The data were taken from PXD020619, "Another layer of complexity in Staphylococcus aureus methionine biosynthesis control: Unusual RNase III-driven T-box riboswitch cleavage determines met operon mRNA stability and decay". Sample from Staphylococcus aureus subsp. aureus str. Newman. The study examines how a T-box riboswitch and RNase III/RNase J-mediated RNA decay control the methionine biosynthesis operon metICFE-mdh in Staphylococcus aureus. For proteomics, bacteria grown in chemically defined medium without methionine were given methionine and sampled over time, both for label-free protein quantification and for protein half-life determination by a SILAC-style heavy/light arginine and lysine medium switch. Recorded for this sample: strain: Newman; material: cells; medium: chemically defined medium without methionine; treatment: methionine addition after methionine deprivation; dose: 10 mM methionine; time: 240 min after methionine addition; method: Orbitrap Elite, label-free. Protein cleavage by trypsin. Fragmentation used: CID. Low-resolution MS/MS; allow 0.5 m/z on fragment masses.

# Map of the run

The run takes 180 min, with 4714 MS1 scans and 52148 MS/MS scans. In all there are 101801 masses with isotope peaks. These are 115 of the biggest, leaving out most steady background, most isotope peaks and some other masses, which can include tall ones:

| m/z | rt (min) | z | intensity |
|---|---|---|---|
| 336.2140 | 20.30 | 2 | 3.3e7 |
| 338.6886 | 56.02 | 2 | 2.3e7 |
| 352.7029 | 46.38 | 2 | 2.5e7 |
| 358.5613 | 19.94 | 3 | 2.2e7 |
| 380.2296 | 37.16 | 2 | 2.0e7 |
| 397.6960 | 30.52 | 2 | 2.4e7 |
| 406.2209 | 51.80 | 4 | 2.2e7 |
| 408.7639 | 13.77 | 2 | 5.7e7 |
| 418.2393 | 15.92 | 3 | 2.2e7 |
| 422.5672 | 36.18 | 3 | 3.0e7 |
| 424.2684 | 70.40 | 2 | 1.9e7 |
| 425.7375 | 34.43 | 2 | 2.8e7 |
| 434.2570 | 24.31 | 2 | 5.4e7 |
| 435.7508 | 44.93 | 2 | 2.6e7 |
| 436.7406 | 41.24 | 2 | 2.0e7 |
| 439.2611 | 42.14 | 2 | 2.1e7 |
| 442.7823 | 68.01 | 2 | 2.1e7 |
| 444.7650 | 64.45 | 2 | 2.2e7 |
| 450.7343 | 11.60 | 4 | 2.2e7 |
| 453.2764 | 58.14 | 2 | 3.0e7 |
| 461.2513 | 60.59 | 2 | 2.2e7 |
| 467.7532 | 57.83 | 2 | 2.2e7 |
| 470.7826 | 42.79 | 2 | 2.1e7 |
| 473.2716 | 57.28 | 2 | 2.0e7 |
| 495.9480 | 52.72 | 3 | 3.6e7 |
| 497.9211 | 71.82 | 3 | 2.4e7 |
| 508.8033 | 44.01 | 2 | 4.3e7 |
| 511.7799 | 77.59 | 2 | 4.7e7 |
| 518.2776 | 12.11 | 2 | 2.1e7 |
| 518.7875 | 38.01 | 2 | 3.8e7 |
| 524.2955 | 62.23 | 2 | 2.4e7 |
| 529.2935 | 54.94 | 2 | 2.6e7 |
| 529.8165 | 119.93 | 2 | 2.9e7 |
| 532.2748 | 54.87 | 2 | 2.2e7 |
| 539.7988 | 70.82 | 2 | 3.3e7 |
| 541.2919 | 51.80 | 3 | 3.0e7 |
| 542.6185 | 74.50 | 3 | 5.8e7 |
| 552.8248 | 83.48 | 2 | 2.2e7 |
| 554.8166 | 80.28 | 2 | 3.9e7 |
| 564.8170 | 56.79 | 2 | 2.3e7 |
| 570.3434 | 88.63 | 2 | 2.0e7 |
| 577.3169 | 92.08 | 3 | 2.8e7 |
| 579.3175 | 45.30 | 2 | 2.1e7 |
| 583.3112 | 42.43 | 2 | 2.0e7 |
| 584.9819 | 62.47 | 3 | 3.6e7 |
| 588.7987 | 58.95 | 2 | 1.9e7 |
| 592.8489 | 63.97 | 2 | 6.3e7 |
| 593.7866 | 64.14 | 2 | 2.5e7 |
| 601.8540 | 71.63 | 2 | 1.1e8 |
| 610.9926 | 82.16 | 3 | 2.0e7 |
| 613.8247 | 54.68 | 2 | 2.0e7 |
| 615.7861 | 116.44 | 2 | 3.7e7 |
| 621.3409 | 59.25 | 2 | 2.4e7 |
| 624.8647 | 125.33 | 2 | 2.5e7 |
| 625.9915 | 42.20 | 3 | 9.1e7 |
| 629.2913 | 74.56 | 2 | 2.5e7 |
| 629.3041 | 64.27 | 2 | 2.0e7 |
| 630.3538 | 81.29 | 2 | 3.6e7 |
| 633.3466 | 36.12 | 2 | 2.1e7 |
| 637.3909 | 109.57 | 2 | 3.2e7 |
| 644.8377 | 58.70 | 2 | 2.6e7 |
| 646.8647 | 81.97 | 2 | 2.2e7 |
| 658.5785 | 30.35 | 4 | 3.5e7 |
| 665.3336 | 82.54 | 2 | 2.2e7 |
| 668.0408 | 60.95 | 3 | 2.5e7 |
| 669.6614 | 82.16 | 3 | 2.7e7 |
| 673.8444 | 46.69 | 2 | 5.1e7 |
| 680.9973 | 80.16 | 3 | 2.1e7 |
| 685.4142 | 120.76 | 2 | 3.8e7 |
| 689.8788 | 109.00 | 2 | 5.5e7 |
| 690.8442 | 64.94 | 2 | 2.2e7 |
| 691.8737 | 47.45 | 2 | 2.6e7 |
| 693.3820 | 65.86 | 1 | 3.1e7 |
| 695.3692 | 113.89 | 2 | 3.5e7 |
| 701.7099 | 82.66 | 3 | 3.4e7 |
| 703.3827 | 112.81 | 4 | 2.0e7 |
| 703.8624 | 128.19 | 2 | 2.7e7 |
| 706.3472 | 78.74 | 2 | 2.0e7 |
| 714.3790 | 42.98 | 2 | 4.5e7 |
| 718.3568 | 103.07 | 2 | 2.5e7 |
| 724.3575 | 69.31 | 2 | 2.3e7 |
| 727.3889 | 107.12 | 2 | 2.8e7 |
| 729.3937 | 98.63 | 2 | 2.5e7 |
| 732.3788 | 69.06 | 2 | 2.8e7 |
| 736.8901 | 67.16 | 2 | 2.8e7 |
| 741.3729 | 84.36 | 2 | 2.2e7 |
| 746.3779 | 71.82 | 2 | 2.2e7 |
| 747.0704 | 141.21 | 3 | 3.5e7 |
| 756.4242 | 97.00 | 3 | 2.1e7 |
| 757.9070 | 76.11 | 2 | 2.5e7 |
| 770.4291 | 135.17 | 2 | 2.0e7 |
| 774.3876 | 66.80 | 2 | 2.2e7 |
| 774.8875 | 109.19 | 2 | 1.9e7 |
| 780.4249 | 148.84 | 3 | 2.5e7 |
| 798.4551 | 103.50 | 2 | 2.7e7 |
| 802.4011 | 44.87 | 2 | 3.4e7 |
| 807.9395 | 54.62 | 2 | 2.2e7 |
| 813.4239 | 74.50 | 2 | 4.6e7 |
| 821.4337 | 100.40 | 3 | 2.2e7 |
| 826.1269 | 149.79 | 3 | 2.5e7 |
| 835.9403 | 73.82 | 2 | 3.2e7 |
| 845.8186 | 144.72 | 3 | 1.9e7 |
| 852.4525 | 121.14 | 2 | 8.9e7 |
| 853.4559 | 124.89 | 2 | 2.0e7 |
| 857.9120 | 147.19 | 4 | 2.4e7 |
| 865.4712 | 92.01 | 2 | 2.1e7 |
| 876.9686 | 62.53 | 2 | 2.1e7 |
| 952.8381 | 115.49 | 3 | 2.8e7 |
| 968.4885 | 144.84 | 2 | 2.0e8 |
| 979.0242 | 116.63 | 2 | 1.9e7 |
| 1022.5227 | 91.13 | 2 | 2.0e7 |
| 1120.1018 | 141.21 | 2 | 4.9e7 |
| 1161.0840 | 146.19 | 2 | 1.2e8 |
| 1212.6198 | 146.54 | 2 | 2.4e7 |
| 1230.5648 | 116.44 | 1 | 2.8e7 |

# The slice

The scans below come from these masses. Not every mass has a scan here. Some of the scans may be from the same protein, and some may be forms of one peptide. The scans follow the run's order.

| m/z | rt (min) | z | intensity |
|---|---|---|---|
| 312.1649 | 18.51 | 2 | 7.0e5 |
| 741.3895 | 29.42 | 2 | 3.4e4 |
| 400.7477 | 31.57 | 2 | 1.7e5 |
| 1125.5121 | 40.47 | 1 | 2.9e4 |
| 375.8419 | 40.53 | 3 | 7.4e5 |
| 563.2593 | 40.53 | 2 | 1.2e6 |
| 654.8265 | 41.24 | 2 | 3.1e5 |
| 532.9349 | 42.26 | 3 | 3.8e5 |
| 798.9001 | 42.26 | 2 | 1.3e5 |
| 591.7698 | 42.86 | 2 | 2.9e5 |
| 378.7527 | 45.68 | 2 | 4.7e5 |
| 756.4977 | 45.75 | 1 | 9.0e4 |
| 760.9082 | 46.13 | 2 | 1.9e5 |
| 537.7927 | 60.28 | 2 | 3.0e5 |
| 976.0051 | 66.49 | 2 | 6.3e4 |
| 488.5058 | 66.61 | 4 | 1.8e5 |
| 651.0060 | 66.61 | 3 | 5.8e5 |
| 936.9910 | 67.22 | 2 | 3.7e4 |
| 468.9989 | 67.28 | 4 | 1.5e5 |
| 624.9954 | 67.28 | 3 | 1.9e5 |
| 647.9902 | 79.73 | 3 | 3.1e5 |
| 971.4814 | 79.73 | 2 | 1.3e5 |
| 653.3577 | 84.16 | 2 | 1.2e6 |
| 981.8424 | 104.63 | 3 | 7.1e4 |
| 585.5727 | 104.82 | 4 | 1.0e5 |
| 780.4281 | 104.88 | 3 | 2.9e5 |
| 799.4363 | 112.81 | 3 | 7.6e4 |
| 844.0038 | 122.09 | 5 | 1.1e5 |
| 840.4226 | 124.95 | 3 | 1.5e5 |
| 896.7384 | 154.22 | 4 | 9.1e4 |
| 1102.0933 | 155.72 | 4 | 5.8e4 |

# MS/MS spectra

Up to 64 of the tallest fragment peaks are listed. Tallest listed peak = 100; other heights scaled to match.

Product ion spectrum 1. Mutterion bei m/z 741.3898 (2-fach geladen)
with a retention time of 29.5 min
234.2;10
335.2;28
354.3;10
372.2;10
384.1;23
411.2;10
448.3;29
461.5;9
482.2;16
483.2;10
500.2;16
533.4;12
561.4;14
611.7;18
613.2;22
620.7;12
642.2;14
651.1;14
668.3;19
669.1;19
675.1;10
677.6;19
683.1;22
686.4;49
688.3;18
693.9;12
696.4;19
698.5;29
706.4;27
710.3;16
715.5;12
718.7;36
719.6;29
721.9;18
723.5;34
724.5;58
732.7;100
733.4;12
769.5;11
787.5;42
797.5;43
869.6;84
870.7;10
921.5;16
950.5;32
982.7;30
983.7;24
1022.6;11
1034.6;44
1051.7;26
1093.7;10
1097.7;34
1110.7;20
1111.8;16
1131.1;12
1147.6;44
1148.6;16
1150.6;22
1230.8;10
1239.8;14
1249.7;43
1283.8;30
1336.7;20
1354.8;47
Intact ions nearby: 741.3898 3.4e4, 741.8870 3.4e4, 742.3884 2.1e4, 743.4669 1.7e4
Assignments: 234.2 (y2 +SK), 335.2 (y3 +T), 448.3 (y4 +I), 561.4 (y5 +I), 698.5 (y6 +H), 869.6 (y8 +GN), 982.7 (y9 +L), 1110.7 (y10 +Q), 1239.8 (y11 +E), 620.7 (y11^2+), 677.6 (y12^2+ +N), 372.2 (b3 +(+57.02)-ANE), 500.2 (b4 +Q), 613.2 (b5 +L), 921.5 (b8 +GNH), 461.5 (b8^2+), 1034.6 (b9 +I), 1147.6 (b10 +I), 1093.7 (y10-NH3), 1336.7 (y12-NH3), 354.3 (b3-H2O), 482.2 (b4-H2O), 1230.8 (b11-H2O), 732.7 (prec-H2O^2+), 870.7 (y8 iso1), 1111.8 (y10 iso1), 1148.6 (b10 iso1)
Rank 1: (+57.02)-ANEQLGNHIITSK (85%)
Source protein: cysteine desulfurase (NWMN_1524, A0A0H3KD37)

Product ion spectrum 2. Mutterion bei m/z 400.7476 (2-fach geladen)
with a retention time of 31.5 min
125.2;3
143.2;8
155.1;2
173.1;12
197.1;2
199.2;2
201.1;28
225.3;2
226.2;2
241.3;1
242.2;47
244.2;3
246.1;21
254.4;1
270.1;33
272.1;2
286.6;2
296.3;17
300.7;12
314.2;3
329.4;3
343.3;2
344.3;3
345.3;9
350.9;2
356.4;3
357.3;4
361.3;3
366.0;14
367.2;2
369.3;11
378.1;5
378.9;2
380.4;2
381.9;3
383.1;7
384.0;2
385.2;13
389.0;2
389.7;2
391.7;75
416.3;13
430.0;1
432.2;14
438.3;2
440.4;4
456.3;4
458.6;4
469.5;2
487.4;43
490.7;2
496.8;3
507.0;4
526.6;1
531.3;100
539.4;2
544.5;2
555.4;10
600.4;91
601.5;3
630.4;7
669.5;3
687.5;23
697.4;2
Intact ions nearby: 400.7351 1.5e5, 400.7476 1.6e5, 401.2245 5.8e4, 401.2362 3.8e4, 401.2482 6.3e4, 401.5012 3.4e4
Assignments: 244.2 (y2 +PK), 345.3 (y3 +T), 416.3 (y4 +A), 487.4 (y5 +A), 600.4 (y6 +L), 300.7 (y6^2+), 687.5 (y7 +S), 344.3 (y7^2+), 201.1 (b2 +LS), 314.2 (b3 +L), 385.2 (b4 +A), 456.3 (b5 +A), 669.5 (y7-H2O), 296.3 (b3-H2O), 173.1 (a2), 391.7 (prec-H2O^2+), 601.5 (y6 iso1)
Rank 1: LSLAATPK (99%)
Source protein: Uncharacterized protein (NWMN_2352, A0A0H3KAE9)

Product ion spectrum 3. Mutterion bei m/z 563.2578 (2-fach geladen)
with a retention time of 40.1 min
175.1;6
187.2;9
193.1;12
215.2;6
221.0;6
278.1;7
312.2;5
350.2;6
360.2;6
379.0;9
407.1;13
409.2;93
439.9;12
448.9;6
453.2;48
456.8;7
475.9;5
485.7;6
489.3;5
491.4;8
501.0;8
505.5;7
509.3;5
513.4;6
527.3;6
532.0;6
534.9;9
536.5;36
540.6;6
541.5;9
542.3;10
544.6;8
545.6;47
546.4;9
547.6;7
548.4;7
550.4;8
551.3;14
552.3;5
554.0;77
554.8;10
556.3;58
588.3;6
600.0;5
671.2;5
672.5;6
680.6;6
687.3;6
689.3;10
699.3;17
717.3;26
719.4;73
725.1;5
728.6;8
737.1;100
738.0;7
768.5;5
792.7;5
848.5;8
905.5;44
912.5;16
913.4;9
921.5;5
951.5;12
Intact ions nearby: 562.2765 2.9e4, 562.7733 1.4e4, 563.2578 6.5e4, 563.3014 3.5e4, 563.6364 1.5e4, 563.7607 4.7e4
Assignments: 175.1 (y1 +R), 312.2 (y2 +H), 409.2 (y3 +P), 556.3 (y4 +F), 719.4 (y5 +Y), 360.2 (y5^2+), 848.5 (y6 +E), 905.5 (y7 +G), 453.2 (y7^2+), 534.9 (y8^2+ +Y), 221.0 (b2 +GY), 278.1 (b3 +G), 407.1 (b4 +E), 717.3 (b6 +YF), 951.5 (b8 +PH), 699.3 (b6-H2O), 193.1 (a2), 542.3 (a5), 689.3 (a6), 554.0 (prec-H2O^2+)
Rank 1: GYGEYFPHR (99%)
Source protein: Uncharacterized peptidase SAV1708 (SAV1708, Q99TF5)

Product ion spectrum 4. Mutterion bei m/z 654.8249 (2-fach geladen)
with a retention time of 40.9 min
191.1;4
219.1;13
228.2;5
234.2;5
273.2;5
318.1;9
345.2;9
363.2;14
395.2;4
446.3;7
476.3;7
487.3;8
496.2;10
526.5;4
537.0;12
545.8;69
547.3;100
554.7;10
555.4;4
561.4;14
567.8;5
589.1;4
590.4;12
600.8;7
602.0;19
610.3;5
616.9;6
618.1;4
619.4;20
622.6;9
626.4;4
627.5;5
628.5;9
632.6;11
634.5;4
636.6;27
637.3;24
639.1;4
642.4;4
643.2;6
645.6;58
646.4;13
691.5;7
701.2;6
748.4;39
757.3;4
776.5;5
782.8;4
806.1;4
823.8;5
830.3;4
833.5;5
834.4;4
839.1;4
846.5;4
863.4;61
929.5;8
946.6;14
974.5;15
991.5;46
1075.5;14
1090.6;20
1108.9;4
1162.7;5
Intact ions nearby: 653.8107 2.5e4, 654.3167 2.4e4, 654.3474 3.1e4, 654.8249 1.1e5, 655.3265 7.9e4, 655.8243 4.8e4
Assignments: 234.2 (y2 +SK), 363.2 (y3 +E), 476.3 (y4 +I), 590.4 (y5 +N), 748.4 (y7 +GT), 863.4 (y8 +D), 991.5 (y9 +Q), 496.2 (y9^2+), 1090.6 (y10 +V), 545.8 (y10^2+), 619.4 (y11^2+ +F), 219.1 (b2 +AF), 318.1 (b3 +V), 446.3 (b4 +Q), 561.4 (b5 +D), 833.5 (b8 +GTN), 946.6 (b9 +I), 1075.5 (b10 +E), 1162.7 (b11 +S), 345.2 (y3-H2O), 974.5 (y9-NH3), 537.0 (y10-H2O^2+), 929.5 (b9-NH3), 191.1 (a2), 645.6 (prec-H2O^2+)
Rank 1: AFVQDGTNIESK (99%)
Source protein: Uncharacterized protein (NWMN_2352, A0A0H3KAE9)

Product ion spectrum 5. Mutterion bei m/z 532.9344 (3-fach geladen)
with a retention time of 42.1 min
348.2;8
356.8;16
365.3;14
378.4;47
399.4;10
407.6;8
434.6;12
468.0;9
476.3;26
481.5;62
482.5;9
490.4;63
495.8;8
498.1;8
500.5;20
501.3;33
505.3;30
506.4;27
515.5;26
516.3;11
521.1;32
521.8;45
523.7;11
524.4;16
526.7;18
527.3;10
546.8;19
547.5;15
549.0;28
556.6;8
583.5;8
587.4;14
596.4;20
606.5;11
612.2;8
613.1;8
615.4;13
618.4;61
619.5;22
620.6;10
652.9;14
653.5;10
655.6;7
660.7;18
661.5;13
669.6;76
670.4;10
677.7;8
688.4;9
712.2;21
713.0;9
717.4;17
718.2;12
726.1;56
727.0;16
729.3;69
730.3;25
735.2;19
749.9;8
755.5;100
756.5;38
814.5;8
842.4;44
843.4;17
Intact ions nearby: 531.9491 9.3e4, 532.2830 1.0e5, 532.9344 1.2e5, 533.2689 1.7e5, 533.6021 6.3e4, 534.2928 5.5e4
Assignments: 505.3 (y4), 618.4 (y5 +L), 755.5 (y6 +H), 378.4 (y6^2+), 549.0 (y9^2+ +NNI), 606.5 (y10^2+ +D), 501.3 (b4), 729.3 (b6 +NN), 365.3 (b6^2+), 842.4 (b7 +I), 490.4 (b8^2+ +H), 546.8 (b9^2+ +L), 612.2 (b10^2+ +M), 669.6 (b11^2+ +N), 726.1 (b12^2+ +L), 481.5 (b8-H2O^2+), 619.5 (y5 iso1), 730.3 (b6 iso1), 756.5 (y6 iso1), 843.4 (b7 iso1)
Rank 1: NRDDNNIHLMNLK (50%); alternatively NRDDNNIHLMNIK (50%)
The I/L forms fit the peaks equally well.
Source protein: cysteine desulfurase (NWMN_1524, A0A0H3KD37)

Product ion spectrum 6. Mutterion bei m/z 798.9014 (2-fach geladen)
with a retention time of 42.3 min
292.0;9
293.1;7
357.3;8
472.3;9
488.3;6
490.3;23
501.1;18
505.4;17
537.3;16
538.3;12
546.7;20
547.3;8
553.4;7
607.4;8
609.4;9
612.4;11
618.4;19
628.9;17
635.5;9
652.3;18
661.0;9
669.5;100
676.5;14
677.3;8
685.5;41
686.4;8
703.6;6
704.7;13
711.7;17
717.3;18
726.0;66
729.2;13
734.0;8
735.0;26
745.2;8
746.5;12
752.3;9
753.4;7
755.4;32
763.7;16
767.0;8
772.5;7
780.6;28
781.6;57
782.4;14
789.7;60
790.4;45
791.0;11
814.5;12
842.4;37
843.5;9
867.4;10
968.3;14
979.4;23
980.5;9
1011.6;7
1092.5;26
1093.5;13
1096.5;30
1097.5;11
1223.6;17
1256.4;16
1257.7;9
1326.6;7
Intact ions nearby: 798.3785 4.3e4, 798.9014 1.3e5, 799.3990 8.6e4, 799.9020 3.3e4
Assignments: 505.4 (y4), 618.4 (y5 +L), 755.4 (y6 +H), 1096.5 (y9 +NNI), 1326.6 (y11 +DD), 501.1 (b4), 729.2 (b6 +NN), 842.4 (b7 +I), 979.4 (b8 +H), 490.3 (b8^2+), 1092.5 (b9 +L), 1223.6 (b10 +M), 612.4 (b10^2+), 669.5 (b11^2+ +N), 726.0 (b12^2+ +L), 488.3 (y4-NH3), 789.7 (prec-H2O^2+), 843.5 (b7 iso1), 980.5 (b8 iso1), 1093.5 (b9 iso1), 1097.5 (y9 iso1)
Rank 1: NRDDNNIHLMNLK (50%); alternatively NRDDNNIHLMNIK (50%)
The I/L forms fit the peaks equally well.
Source protein: cysteine desulfurase (NWMN_1524, A0A0H3KD37)

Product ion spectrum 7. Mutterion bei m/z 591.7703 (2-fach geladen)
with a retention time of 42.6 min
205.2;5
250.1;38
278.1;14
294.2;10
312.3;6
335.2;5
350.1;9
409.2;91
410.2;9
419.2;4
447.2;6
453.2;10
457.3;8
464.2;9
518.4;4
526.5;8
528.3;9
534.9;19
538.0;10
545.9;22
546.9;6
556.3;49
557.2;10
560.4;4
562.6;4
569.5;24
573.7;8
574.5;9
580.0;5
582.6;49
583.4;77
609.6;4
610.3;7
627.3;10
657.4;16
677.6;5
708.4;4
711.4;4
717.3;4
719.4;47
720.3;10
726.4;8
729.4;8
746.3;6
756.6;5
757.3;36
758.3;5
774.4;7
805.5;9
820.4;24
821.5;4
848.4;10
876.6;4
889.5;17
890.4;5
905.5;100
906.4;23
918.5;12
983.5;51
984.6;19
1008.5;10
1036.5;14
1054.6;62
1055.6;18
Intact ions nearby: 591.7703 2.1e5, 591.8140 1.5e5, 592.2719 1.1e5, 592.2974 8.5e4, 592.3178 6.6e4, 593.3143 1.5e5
Relative to scan 3, this peptide measures about 57.03 Da heavier. The peaks in common include that scan's y2, y3, y4, y5, y6, y7, y7^2+ and y8^2+. Shifted by that mass: scan 3's b2 to 278.1, b3 to 335.2, b4 to 464.2, b6 to 774.4, b8 to 1008.5.
Assignments: 312.3 (y2 +HR), 409.2 (y3 +P), 556.3 (y4 +F), 719.4 (y5 +Y), 848.4 (y6 +E), 905.5 (y7 +G), 453.2 (y7^2+), 534.9 (y8^2+ +Y), 278.1 (b2 +(+57.02)-GY), 335.2 (b3 +G), 464.2 (b4 +E), 627.3 (b5 +Y), 774.4 (b6 +F), 1008.5 (b8 +PH), 294.2 (y2-H2O), 250.1 (a2), 746.3 (a6), 582.6 (prec-H2O^2+), 410.2 (y3 iso1), 557.2 (y4 iso1), 720.3 (y5 iso1), 906.4 (y7 iso1)
Rank 1: (+57.02)-GYGEYFPHR (65%)
Source protein: Uncharacterized peptidase SAV1708 (SAV1708, Q99TF5), if the peptide is right

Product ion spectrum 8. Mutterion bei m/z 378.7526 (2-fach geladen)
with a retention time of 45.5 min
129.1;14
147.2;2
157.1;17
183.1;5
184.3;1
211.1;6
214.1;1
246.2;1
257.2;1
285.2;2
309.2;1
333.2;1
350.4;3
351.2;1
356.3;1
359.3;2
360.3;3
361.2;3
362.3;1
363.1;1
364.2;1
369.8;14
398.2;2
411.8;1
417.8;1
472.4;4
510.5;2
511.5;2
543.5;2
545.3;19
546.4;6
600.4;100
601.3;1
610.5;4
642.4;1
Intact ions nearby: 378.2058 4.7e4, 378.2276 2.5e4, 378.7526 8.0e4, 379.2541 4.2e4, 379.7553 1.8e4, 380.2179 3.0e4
Assignments: 472.4 (y4), 600.4 (y6 +GA), 350.4 (y7^2+ +V), 157.1 (b2 +GV), 285.2 (b4 +GA), 511.5 (b6 +LL), 610.5 (b7 +V), 129.1 (a2 or y1-H2O), 369.8 (prec-H2O^2+), 601.3 (y6 iso1)
Rank 1: GVGALLVK (99%)
Source protein: cysteine desulfurase (NWMN_1524, A0A0H3KD37)

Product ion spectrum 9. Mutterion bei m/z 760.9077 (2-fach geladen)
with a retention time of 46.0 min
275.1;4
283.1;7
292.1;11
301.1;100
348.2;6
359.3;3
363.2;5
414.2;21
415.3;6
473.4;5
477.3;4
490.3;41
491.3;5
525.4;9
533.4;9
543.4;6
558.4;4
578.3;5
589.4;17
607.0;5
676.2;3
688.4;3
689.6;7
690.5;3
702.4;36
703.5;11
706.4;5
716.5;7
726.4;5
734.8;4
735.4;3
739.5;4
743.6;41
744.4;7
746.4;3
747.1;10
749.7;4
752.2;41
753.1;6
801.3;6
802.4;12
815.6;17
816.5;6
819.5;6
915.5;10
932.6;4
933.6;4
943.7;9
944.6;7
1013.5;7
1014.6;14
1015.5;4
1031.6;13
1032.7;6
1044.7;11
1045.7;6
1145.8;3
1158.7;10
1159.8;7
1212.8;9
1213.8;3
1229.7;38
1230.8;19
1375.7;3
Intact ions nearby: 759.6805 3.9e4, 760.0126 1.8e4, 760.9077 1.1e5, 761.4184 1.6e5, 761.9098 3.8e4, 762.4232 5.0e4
Assignments: 490.3 (y4), 589.4 (y5 +V), 702.4 (y6 +L), 815.6 (y7 +I), 943.7 (y8 +Q), 1044.7 (y9 +T), 1158.7 (y10 +N), 1229.7 (y11 +A), 292.1 (b2 +YQ), 363.2 (b3 +A), 477.3 (b4 +N), 578.3 (b5 +T), 706.4 (b6 +Q), 819.5 (b7 +I), 932.6 (b8 +L), 1031.6 (b9 +V), 1145.8 (b10 +N), 359.3 (y3-NH3), 473.4 (y4-NH3), 1212.8 (y11-NH3), 275.1 (b2-NH3), 688.4 (b6-H2O), 801.3 (b7-H2O), 802.4 (b7-NH3), 915.5 (b8-NH3), 1013.5 (b9-H2O), 1014.6 (b9-NH3), 752.2 (prec-H2O^2+), 491.3 (y4 iso1), 703.5 (y6 iso1), 816.5 (y7 iso1), 944.6 (y8 iso1), 1015.5 (b9-NH3 iso1), 1032.7 (b9 iso1), 1045.7 (y9 iso1), 1159.8 (y10 iso1), 1213.8 (y11-NH3 iso1), 1230.8 (y11 iso1)
Rank 1: YQANTQILVNQTK (99%)
Source protein: Capsular polysaccharide type 5 biosynthesis protein cap5A (cap5A, P95695) (or a close relative)

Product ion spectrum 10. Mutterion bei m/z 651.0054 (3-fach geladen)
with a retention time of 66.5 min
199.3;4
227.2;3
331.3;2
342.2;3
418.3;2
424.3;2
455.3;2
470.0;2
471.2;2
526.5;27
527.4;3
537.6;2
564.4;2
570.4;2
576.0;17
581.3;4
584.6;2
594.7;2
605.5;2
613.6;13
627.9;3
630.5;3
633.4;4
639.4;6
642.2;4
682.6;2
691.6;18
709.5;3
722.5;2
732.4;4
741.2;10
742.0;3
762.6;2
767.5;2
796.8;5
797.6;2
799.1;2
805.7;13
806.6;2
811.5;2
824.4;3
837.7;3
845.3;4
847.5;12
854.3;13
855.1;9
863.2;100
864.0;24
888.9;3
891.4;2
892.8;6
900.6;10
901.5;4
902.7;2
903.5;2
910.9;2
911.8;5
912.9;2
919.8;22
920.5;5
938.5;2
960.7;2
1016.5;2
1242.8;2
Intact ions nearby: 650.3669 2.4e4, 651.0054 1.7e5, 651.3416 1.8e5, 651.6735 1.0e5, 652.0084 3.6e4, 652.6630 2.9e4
Assignments: 331.3 (y3 +PSK), 418.3 (y4 +S), 581.3 (y5 +Y), 709.5 (y6 +K), 824.4 (y7 +D), 938.5 (y8 +N), 526.5 (y9^2+ +L), 691.6 (y12^2+ +SKD), 741.2 (y13^2+ +V), 805.7 (y14^2+ +E), 863.2 (y15^2+ +D), 576.0 (y15^3+), 919.8 (y16^2+ +L), 227.2 (b2 +IL), 342.2 (b3 +D), 570.4 (b5 +EV), 900.6 (b8 +SKD), 199.3 (a2), 613.6 (y16^3+ or b11-NH3^2+), 854.3 (y15-H2O^2+ or y15-NH3^2+), 901.5 (b8 iso1)
Rank 1: ILDEVSKDLNDKYSPSK (99%)
Source protein: Capsular polysaccharide type 5 biosynthesis protein cap5A (cap5A, P95695)

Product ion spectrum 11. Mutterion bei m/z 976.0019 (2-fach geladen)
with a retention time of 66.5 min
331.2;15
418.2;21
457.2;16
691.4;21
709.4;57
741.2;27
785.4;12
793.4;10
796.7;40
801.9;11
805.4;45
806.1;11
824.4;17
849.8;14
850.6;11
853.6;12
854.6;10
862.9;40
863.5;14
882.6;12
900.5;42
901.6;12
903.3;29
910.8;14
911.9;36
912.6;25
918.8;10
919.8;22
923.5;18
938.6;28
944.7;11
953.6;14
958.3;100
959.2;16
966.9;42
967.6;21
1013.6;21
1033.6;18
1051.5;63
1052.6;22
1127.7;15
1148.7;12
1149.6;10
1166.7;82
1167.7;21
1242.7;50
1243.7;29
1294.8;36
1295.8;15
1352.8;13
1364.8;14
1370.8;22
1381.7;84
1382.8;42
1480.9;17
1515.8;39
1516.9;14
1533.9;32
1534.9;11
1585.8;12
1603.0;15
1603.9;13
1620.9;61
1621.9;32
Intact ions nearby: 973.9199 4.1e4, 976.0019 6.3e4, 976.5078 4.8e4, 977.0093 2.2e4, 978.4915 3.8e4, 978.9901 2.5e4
The same neutral mass as scan 10, in a different charge state and at about the same time. Shared peaks include that scan's y3, y4, y6, y7, y8, y13^2+, y14^2+ and y15^2+.
Assignments: 331.2 (y3 +PSK), 418.2 (y4 +S), 709.4 (y6 +KY), 824.4 (y7 +D), 938.6 (y8 +N), 1051.5 (y9 +L), 1166.7 (y10 +D), 1294.8 (y11 +K), 1381.7 (y12 +S), 1480.9 (y13 +V), 741.2 (y13^2+), 805.4 (y14^2+ +E), 862.9 (y15^2+ +D), 785.4 (b7), 900.5 (b8 +D), 1013.6 (b9 +L), 1127.7 (b10 +N), 1242.7 (b11 +D), 1370.8 (b12 +K), 1533.9 (b13 +Y), 1620.9 (b14 +S), 1364.8 (y12-NH3), 882.6 (b8-H2O), 1352.8 (b12-H2O), 1515.8 (b13-H2O), 1603.0 (b14-H2O), 691.4 (y6-H2O or y12^2+), 966.9 (prec-H2O^2+), 901.6 (b8 iso1), 1052.6 (y9 iso1), 1167.7 (y10 iso1), 1243.7 (b11 iso1), 1295.8 (y11 iso1), 1382.8 (y12 iso1), 1516.9 (b13-H2O iso1), 1534.9 (b13 iso1), 1603.9 (b14-H2O iso1), 1621.9 (b14 iso1)
Rank 1: ILDEVSKDLNDKYSPSK (99%)
Source protein: Capsular polysaccharide type 5 biosynthesis protein cap5A (cap5A, P95695)

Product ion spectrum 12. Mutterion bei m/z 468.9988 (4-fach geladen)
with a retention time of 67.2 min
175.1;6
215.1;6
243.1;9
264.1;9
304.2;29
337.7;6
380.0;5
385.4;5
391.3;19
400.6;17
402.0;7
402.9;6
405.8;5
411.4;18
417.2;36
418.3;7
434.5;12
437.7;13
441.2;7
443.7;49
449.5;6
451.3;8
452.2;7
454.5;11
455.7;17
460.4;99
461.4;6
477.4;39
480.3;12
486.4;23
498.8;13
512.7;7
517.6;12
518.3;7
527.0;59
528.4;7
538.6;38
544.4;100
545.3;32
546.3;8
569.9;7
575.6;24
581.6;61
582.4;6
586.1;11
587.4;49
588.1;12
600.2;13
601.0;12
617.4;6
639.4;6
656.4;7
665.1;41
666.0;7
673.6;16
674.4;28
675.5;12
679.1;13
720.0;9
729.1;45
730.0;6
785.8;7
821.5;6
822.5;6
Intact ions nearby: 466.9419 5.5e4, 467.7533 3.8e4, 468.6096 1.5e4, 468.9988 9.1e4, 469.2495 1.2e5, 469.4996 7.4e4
Assignments: 175.1 (y1 +R), 304.2 (y2 +E), 417.2 (y3 +L), 674.4 (y5 +EQ), 337.7 (y5^2+), 821.5 (y6 +F), 411.4 (y6^2+), 586.1 (y9^2+ +LHV), 679.1 (y11^2+ +SV), 498.8 (y12^3+ +H), 544.4 (y13^3+ +H), 587.4 (y14^3+ +E), 243.1 (b2 +IE), 477.4 (b8^2+), 527.0 (b9^2+ +V), 600.2 (b10^2+ +F), 665.1 (b11^2+ +E), 443.7 (b11^3+), 729.1 (b12^2+ +Q), 486.4 (b12^3+), 528.4 (y4-NH3), 720.0 (b12-H2O^2+), 215.1 (a2), 418.3 (y3 iso1), 675.5 (y5 iso1)
Rank 1: IEHHSVLHVFEQLER (99%)
Source protein: cysteine desulfurase (NWMN_1524, A0A0H3KD37)

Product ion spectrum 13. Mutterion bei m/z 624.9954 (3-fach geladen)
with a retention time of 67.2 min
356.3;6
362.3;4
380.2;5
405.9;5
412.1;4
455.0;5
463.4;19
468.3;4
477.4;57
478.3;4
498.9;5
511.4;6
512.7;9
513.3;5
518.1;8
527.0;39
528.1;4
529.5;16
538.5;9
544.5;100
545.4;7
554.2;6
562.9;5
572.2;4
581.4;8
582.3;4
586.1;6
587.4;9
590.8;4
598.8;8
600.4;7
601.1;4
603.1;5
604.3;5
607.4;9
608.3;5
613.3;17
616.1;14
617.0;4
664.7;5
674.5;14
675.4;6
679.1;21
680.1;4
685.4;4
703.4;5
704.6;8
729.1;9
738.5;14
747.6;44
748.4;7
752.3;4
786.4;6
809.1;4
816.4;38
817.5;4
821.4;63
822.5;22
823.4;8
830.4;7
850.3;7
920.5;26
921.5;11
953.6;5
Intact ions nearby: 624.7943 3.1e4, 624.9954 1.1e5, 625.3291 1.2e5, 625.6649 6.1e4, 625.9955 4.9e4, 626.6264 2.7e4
The same neutral mass as scan 12, at another charge and at about the same time. Shared peaks include scan 12's b8^2+, b9^2+, b10^2+, b12^2+, y5, y6, y11^2+ and y13^3+.
Assignments: 674.5 (y5), 821.4 (y6 +F), 920.5 (y7 +V), 529.5 (y8^2+ +H), 679.1 (y11^2+ +SVL), 747.6 (y12^2+ +H), 544.5 (y13^3+ +H), 380.2 (b3 +IEH), 703.4 (b6 +HSV), 953.6 (b8 +LH), 477.4 (b8^2+), 527.0 (b9^2+ +V), 600.4 (b10^2+ +F), 729.1 (b12^2+ +EQ), 738.5 (y12-H2O^2+), 816.4 (b7 or y13^2+), 675.4 (y5 iso1), 822.5 (y6 iso1), 921.5 (y7 iso1)
Rank 1: IEHHSVLHVFEQLER (99%)
Source protein: cysteine desulfurase (NWMN_1524, A0A0H3KD37)

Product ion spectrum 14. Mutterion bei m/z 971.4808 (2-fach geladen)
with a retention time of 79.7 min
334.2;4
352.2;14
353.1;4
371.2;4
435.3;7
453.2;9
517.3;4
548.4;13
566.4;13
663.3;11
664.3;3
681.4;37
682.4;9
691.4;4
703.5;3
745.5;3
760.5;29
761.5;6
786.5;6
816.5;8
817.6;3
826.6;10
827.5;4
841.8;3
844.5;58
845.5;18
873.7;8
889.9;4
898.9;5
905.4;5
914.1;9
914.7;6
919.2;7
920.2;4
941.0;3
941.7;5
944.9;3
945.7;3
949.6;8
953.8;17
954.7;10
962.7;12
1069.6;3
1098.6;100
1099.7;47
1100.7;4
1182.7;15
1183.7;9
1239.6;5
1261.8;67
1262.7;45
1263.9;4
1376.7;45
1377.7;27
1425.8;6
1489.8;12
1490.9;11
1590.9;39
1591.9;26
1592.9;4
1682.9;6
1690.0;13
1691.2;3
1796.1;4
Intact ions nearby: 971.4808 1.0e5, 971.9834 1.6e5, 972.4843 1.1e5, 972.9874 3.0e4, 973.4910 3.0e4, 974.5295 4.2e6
Assignments: 517.3 (y4), 703.5 (y6 +GE), 760.5 (y7 +G), 873.7 (y8 +L), 1098.6 (y10 +PQ), 1261.8 (y11 +Y), 1376.7 (y12 +D), 1489.8 (y13 +L), 745.5 (y13^2+), 1590.9 (y14 +T), 1690.0 (y15 +V), 914.1 (y16^2+ +H), 352.2 (b3 +DHV), 453.2 (b4 +T), 566.4 (b5 +L), 681.4 (b6 +D), 844.5 (b7 +Y), 941.7 (b8 +P), 1069.6 (b9 +Q), 1182.7 (b10 +L), 1239.6 (b11 +G), 1425.8 (b13 +GE), 1682.9 (b15 +QE), 1796.1 (b16 +L), 371.2 (y3-H2O), 334.2 (b3-H2O), 435.3 (b4-H2O), 548.4 (b5-H2O), 663.3 (b6-H2O), 816.5 (a7), 962.7 (prec-H2O^2+), 353.1 (b3 iso1), 682.4 (b6 iso1), 761.5 (y7 iso1), 845.5 (b7 iso1), 1099.7 (y10 iso1), 1183.7 (b10 iso1), 1262.7 (y11 iso1), 1377.7 (y12 iso1), 1490.9 (y13 iso1), 1591.9 (y14 iso1), 1691.2 (y15 iso1)
Rank 1: DHVTLDYPQLGGEQELK (99%)
Source protein: cysteine desulfurase (NWMN_1524, A0A0H3KD37)

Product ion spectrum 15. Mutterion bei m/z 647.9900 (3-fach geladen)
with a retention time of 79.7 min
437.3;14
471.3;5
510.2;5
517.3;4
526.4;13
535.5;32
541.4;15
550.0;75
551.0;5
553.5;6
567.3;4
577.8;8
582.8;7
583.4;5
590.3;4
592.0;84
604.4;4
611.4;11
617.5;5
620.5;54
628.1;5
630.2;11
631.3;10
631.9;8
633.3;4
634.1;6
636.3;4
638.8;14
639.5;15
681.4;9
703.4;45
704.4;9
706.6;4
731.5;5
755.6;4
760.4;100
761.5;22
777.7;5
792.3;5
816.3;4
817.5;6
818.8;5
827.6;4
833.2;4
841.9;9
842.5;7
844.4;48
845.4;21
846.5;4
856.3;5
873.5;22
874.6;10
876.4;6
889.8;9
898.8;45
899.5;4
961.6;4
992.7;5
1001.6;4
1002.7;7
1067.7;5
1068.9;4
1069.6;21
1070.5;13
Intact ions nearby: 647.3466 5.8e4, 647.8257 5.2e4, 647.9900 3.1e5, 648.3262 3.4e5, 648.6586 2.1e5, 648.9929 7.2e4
The same neutral mass as scan 14, in a different charge state and at about the same time. Shared peaks include that scan's b6, b7, b9, y4, y6, y7 and y8.
Assignments: 517.3 (y4), 703.4 (y6 +GE), 760.4 (y7 +G), 873.5 (y8 +L), 437.3 (y8^2+), 1001.6 (y9 +Q), 550.0 (y10^2+ +P), 681.4 (b6), 844.4 (b7 +Y), 471.3 (b8^2+ +P), 1069.6 (b9 +Q), 535.5 (b9^2+), 592.0 (b10^2+ +L), 620.5 (b11^2+ +G), 841.9 (b15^2+), 898.8 (b16^2+ +L), 526.4 (b9-H2O^2+), 611.4 (b11-H2O^2+), 704.4 (y6 iso1), 761.5 (y7 iso1), 874.6 (y8 iso1), 1070.5 (b9 iso1)
Rank 1: DHVTLDYPQLGGEQELK (99%)
Source protein: cysteine desulfurase (NWMN_1524, A0A0H3KD37)

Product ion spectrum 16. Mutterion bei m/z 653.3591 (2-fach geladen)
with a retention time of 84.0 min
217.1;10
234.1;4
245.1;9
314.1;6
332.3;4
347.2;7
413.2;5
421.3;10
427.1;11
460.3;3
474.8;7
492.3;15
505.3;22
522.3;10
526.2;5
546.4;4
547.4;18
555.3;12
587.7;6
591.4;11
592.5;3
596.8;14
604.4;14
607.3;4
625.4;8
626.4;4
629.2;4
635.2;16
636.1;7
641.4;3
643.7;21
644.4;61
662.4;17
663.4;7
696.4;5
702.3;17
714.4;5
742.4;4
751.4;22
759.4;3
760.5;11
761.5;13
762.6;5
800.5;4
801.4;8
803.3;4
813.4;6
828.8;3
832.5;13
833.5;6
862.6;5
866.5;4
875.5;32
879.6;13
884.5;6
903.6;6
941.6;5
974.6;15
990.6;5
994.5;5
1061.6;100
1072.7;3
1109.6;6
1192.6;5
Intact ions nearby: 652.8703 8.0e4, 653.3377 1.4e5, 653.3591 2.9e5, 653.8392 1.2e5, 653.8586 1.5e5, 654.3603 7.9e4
Assignments: 234.1 (y2 +SK), 347.2 (y3 +L), 460.3 (y4 +I), 547.4 (y5 +S), 760.5 (y7 +NV), 875.5 (y8 +D), 974.6 (y9 +V), 1061.6 (y10 +S), 1192.6 (y11 +M), 596.8 (y11^2+), 245.1 (b2 +IM), 332.3 (b3 +S), 546.4 (b5 +VD), 759.4 (b7 +NV), 1072.7 (b10 +SIL), 522.3 (y10-H2O^2+), 314.1 (b3-H2O), 413.2 (b4-H2O), 742.4 (b7-NH3), 941.6 (b9-H2O), 217.1 (a2 or y2-NH3), 644.4 (prec-H2O^2+)
Rank 1: IMSVDNVSILSK (99%)
Source protein: Capsular polysaccharide type 5 biosynthesis protein cap5A (cap5A, P95695)

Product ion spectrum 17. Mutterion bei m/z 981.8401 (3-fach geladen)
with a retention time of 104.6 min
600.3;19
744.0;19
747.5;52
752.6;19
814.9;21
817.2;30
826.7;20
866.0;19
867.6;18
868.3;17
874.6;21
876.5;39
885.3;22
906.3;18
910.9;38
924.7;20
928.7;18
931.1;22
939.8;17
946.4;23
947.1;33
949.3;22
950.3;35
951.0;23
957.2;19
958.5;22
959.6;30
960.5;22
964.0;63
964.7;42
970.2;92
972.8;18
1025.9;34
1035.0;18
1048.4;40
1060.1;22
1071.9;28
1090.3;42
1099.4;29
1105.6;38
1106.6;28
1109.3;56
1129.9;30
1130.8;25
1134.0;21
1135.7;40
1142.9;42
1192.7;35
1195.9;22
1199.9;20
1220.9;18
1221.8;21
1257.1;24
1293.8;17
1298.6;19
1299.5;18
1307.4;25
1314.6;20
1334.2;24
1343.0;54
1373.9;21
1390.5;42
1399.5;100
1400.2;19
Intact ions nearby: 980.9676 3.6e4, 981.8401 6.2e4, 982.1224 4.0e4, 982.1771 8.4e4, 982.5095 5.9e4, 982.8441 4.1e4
Assignments: 747.5 (y7), 876.5 (y8 +E), 1048.4 (y10 +AT), 1105.6 (y11 +G), 1192.7 (y12 +S), 1293.8 (y13 +T), 1195.9 (y23^2+), 752.6 (b14^2+), 1035.0 (b20^2+), 1099.4 (b21^2+ +E), 1142.9 (b22^2+ +S), 1199.9 (b23^2+ +N), 1257.1 (b24^2+ +N), 1343.0 (b26^2+ +TA), 1399.5 (b27^2+ +I), 867.6 (b16-H2O^2+), 1307.4 (b25^2+ or y25-H2O^2+), 1106.6 (y11 iso1)
Rank 1: QIAQLLGADTHEIIFTSGATESNNTAIK (99%)
Source protein: cysteine desulfurase (NWMN_1524, A0A0H3KD37)

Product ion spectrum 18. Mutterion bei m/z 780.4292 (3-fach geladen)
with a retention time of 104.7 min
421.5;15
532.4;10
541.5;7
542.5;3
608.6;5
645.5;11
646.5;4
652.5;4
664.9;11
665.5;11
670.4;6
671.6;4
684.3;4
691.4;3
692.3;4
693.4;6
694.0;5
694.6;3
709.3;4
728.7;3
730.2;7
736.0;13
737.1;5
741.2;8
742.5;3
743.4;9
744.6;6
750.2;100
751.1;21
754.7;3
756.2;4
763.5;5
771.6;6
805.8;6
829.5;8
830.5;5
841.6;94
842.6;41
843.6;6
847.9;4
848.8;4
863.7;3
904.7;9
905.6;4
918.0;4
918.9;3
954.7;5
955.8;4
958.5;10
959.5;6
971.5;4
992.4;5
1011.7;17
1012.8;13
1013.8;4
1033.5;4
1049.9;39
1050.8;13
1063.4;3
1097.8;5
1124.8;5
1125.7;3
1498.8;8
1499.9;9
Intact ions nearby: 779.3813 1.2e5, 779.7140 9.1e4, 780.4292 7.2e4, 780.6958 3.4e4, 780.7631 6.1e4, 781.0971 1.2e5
Assignments: 532.4 (y5), 645.5 (y6 +L), 841.6 (y8 +PV), 421.5 (y8^2+), 954.7 (y9 +L), 1011.7 (y10 +G), 1124.8 (y11 +L), 691.4 (y13^2+ +KE), 756.2 (y14^2+ +E), 805.8 (y15^2+ +V), 1049.9 (y19^2+), 829.5 (b7), 958.5 (b8 +E), 608.6 (b10^2+ +KE), 664.9 (b11^2+ +L), 693.4 (b12^2+ +G), 1498.8 (b13 +L), 750.2 (b13^2+), 904.7 (b16^2+ +PVL), 646.5 (y6 iso1), 830.5 (b7 iso1), 842.6 (y8 iso1), 959.5 (b8 iso1), 1012.8 (y10 iso1), 1125.7 (y11 iso1), 1499.9 (b13 iso1)
Rank 1: IKDEEDVEKELGLPVLGSIQK (99%)
Source protein: Capsular polysaccharide type 5 biosynthesis protein cap5A (cap5A, P95695) (or a close relative)

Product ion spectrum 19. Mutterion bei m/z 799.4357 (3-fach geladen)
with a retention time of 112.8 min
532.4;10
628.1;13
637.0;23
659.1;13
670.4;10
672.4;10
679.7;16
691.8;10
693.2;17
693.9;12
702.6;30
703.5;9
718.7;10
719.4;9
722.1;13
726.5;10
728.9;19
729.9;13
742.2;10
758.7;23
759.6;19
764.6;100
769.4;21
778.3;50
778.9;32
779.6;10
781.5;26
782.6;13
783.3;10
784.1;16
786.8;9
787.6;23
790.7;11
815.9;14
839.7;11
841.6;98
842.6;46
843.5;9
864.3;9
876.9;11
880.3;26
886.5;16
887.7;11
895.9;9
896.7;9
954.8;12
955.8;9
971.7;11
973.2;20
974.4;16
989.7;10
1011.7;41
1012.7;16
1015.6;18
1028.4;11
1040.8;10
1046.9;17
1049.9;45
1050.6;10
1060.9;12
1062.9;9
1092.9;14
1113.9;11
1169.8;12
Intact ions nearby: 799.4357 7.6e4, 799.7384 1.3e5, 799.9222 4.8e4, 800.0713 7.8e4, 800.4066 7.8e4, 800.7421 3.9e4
Relative to scan 18, this peptide measures about 57.02 Da heavier. Shared peaks include that scan's y5, y8, y9, y10, y13^2+ and y19^2+. Moved by the same mass, divided by the ion's charge: that scan's b7 to 886.5, b8 to 1015.6, b10^2+ to 637.0, b12^2+ to 722.1, b13^2+ to 778.3.
Assignments: 532.4 (y5), 841.6 (y8 +PVL), 954.8 (y9 +L), 1011.7 (y10 +G), 691.8 (y13^2+ +KEL), 1049.9 (y19^2+), 1113.9 (y20^2+ +K), 672.4 (b5), 886.5 (b7 +DV), 1015.6 (b8 +E), 637.0 (b10^2+ +KE), 722.1 (b12^2+ +LG), 778.3 (b13^2+ +L), 726.5 (y7-H2O), 842.6 (y8 iso1), 887.7 (b7 iso1), 1012.7 (y10 iso1)
Rank 1: (+57.02)-IKDEEDVEKELGLPVLGSIQK (65%); alternatively IK(+57.02)DEEDVEKELGLPVLGSIQK (15%)
Same sequence; the site is what is uncertain.
Source protein: Capsular polysaccharide type 5 biosynthesis protein cap5A (cap5A, P95695) (or a close relative), if the peptide is right

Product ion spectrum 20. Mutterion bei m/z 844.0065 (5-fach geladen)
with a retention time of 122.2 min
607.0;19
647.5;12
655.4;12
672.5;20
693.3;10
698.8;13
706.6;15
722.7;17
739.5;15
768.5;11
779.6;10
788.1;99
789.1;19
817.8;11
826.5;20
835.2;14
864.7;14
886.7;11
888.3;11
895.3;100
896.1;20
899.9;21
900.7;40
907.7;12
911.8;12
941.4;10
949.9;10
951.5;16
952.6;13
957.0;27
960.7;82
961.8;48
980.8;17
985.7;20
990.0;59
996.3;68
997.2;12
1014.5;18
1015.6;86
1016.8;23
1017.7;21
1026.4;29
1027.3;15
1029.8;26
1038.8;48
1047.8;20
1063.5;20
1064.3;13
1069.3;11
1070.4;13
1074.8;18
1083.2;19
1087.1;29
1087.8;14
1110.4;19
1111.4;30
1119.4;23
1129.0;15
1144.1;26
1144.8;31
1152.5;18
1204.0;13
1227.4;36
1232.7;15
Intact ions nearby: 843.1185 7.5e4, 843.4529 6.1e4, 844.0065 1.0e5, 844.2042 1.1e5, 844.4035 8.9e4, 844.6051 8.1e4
Assignments: 739.5 (y7), 788.1 (y14^2+), 895.3 (y16^2+ +TI), 960.7 (y17^2+ +M), 826.5 (b15^2+), 990.0 (b18^2+ +EVV), 1047.8 (b19^2+ +D), 1083.2 (b20^2+ +A), 1111.4 (b10-H2O)
Rank 1: MEIYADYAATTPVKPEVVDAMMTIYNSHYGNPSSIHAK picked at isotope +1 (55%); alternatively MEIYADYAATTPVKPEVVDAMMTIYNSHYGN(+0.98)PSSIHAK (20%); alternatively MEIYADYAATTPVKPEVVDAMMTIYN(+0.98)SHYGNPSSIHAK (15%)
The 1 Da shift has two readings: isotope or deamidation.
Source protein: cysteine desulfurase (NWMN_1524, A0A0H3KD37)

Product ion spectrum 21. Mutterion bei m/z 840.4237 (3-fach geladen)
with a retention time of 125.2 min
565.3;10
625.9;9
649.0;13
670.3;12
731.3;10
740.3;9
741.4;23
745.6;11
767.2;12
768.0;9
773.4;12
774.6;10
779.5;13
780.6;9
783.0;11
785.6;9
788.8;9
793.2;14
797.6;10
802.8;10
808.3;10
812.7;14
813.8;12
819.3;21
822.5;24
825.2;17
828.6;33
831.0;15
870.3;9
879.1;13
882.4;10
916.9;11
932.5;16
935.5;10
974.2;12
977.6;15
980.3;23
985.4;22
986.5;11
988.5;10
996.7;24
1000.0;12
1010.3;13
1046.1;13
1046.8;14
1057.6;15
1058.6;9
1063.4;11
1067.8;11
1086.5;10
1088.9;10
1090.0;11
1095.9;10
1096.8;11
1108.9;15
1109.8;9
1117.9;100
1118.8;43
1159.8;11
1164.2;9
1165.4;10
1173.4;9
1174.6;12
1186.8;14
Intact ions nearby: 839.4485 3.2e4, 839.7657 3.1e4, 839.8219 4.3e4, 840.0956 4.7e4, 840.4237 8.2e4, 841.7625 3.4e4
Assignments: -
Rank 1: no confident match

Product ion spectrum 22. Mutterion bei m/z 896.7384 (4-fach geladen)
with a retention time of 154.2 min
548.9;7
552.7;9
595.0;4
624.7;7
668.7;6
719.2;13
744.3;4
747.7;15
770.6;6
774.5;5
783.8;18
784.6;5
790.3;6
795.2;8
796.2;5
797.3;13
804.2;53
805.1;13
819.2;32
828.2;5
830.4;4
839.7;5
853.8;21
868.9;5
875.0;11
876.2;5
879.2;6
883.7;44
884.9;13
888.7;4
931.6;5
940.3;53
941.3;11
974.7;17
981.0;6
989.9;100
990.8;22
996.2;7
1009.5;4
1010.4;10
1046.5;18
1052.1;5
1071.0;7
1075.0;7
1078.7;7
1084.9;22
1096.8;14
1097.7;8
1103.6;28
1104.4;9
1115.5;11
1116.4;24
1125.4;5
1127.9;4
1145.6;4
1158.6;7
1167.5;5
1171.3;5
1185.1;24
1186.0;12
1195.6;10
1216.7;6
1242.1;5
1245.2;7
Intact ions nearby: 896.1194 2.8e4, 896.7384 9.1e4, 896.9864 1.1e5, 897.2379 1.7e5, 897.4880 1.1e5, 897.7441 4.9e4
Assignments: 719.2 (y14^2+), 783.8 (y15^2+ +E), 819.2 (y16^2+ +A), 883.7 (y17^2+ +E), 940.3 (y18^2+ +L), 989.9 (y19^2+ +V), 1185.1 (y22^2+ +YNI), 1103.6 (b10), 552.7 (b10^2+), 1216.7 (b11 +I), 747.7 (b13^2+ +YN), 804.2 (b14^2+ +I), 853.8 (b15^2+ +V), 1010.4 (b18^2+ +LEA), 1195.6 (b22-NH3^2+ or b22-H2O^2+), 1104.4 (b10 iso1)
Rank 1: FGEPSKEAQEIYNIVLEAETSAIQAIKPGIPLK (90%)
Source protein: Uncharacterized peptidase SAV1708 (SAV1708, Q99TF5)

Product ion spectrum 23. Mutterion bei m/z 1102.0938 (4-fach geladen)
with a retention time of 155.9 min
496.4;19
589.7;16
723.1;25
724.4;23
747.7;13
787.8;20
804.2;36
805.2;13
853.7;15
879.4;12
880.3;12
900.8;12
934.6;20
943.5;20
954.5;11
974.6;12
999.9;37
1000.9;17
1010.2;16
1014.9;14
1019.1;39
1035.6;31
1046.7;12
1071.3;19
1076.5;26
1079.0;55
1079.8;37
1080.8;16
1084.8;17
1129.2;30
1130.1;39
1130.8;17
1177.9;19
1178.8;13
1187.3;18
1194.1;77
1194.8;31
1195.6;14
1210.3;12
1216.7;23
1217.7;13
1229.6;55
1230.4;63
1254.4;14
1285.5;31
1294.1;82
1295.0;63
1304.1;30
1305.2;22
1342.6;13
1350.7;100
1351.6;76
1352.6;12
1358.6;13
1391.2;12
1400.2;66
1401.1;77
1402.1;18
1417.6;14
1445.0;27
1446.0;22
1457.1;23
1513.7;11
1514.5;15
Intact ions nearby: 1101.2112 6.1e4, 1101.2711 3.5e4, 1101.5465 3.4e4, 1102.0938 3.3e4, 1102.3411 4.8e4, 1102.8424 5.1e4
Assignments: 496.4 (y4), 1177.9 (y10), 1445.0 (y13 +PGI), 723.1 (y13^2+), 1035.6 (y19^2+), 1079.0 (y20^2+ +S), 1130.1 (y21^2+ +T), 1194.1 (y22^2+ +E), 1229.6 (y23^2+ +A), 1294.1 (y24^2+ +E), 1350.7 (y25^2+ +L), 1400.2 (y26^2+ +V), 1457.1 (y27^2+ +I), 1401.1 (y38^3+), 1216.7 (b11), 804.2 (b14^2+ +YNI), 853.7 (b15^2+ +V), 1010.2 (b18^2+ +LEA), 1417.6 (b26^2+), 974.6 (b9 or b17^2+), 1178.8 (y10 iso1), 1217.7 (b11 iso1), 1446.0 (y13 iso1)
Rank 1: FGEPSKEAQEIYNIVLEAETSAIQ(+0.98)AIKPGIPLKDIDHIAR (50%)
Source protein: Uncharacterized peptidase SAV1708 (SAV1708, Q99TF5), if the peptide is right

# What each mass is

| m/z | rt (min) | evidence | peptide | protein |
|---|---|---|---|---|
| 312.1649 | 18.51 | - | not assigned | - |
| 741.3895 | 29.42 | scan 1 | (+57.02)-ANEQLGNHIITSK | cysteine desulfurase (A0A0H3KD37) |
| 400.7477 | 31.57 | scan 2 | LSLAATPK | Uncharacterized protein (A0A0H3KAE9) |
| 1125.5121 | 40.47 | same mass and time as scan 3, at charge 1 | GYGEYFPHR | SAV1708 |
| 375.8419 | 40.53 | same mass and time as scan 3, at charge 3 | GYGEYFPHR | SAV1708 |
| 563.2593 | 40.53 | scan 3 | GYGEYFPHR | SAV1708 |
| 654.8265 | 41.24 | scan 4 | AFVQDGTNIESK | Uncharacterized protein (A0A0H3KAE9) |
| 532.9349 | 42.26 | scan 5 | NRDDNNIHLMNLK (I or L uncertain) | cysteine desulfurase (A0A0H3KD37) |
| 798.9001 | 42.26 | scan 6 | NRDDNNIHLMNLK (I or L uncertain) | cysteine desulfurase (A0A0H3KD37) |
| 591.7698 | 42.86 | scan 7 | (+57.02)-GYGEYFPHR (uncertain) | SAV1708, if the peptide is right |
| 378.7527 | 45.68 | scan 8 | GVGALLVK | cysteine desulfurase (A0A0H3KD37) |
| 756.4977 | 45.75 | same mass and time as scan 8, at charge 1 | GVGALLVK | cysteine desulfurase (A0A0H3KD37) |
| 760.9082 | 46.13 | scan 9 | YQANTQILVNQTK | cap5A (or a close relative) |
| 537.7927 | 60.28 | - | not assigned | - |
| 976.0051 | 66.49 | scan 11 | ILDEVSKDLNDKYSPSK | cap5A |
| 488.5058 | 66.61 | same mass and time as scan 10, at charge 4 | ILDEVSKDLNDKYSPSK | cap5A |
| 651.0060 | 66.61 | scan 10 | ILDEVSKDLNDKYSPSK | cap5A |
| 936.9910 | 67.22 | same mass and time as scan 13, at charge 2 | IEHHSVLHVFEQLER | cysteine desulfurase (A0A0H3KD37) |
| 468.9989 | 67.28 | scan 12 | IEHHSVLHVFEQLER | cysteine desulfurase (A0A0H3KD37) |
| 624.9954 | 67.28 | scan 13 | IEHHSVLHVFEQLER | cysteine desulfurase (A0A0H3KD37) |
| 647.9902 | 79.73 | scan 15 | DHVTLDYPQLGGEQELK | cysteine desulfurase (A0A0H3KD37) |
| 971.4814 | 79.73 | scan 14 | DHVTLDYPQLGGEQELK | cysteine desulfurase (A0A0H3KD37) |
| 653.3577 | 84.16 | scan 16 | IMSVDNVSILSK | cap5A |
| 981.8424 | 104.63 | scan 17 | QIAQLLGADTHEIIFTSGATESNNTAIK | cysteine desulfurase (A0A0H3KD37) |
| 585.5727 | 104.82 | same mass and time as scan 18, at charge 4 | IKDEEDVEKELGLPVLGSIQK | cap5A (or a close relative) |
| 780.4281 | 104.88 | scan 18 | IKDEEDVEKELGLPVLGSIQK | cap5A (or a close relative) |
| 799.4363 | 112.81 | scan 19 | (+57.02)-IKDEEDVEKELGLPVLGSIQK (uncertain) | cap5A (or a close relative), if the peptide is right |
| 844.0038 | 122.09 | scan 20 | MEIYADYAATTPVKPEVVDAMMTIYNSHYGNPSSIHAK picked at isotope +1 (uncertain) | cysteine desulfurase (A0A0H3KD37) |
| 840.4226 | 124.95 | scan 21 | not assigned | - |
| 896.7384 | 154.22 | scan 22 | FGEPSKEAQEIYNIVLEAETSAIQAIKPGIPLK | SAV1708 |
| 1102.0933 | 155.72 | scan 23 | FGEPSKEAQEIYNIVLEAETSAIQ(+0.98)AIKPGIPLKDIDHIAR (only a guess) | SAV1708, if the peptide is right |

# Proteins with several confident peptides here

- Scans 1, 5, 6, 8, 12, 13, 14, 15, 17 and 20: 7 peptides of cysteine desulfurase (NWMN_1524, A0A0H3KD37). These scans cover residues 1-38, 52-79, 84-111, 207-231 and 255-267 of its 380 residues.
- Scans 2 and 4: 2 peptides of Uncharacterized protein (NWMN_2352, A0A0H3KAE9). These scans cover residues 144-163 of its 258 residues.
- Scans 3 and 22: 2 peptides of Uncharacterized peptidase SAV1708 (SAV1708, Q99TF5). These scans cover residues 233-265 and 279-287 of its 351 residues. Scans 7 and 23 may belong here too.
- Scans 9, 10, 11, 16 and 18: 4 peptides of Capsular polysaccharide type 5 biosynthesis protein cap5A (cap5A, P95695). These scans cover residues 44-56, 86-102, 148-159 and 200-220 of its 222 residues. 2 of the peptides could also come from a close relative. Scan 19 may belong here too.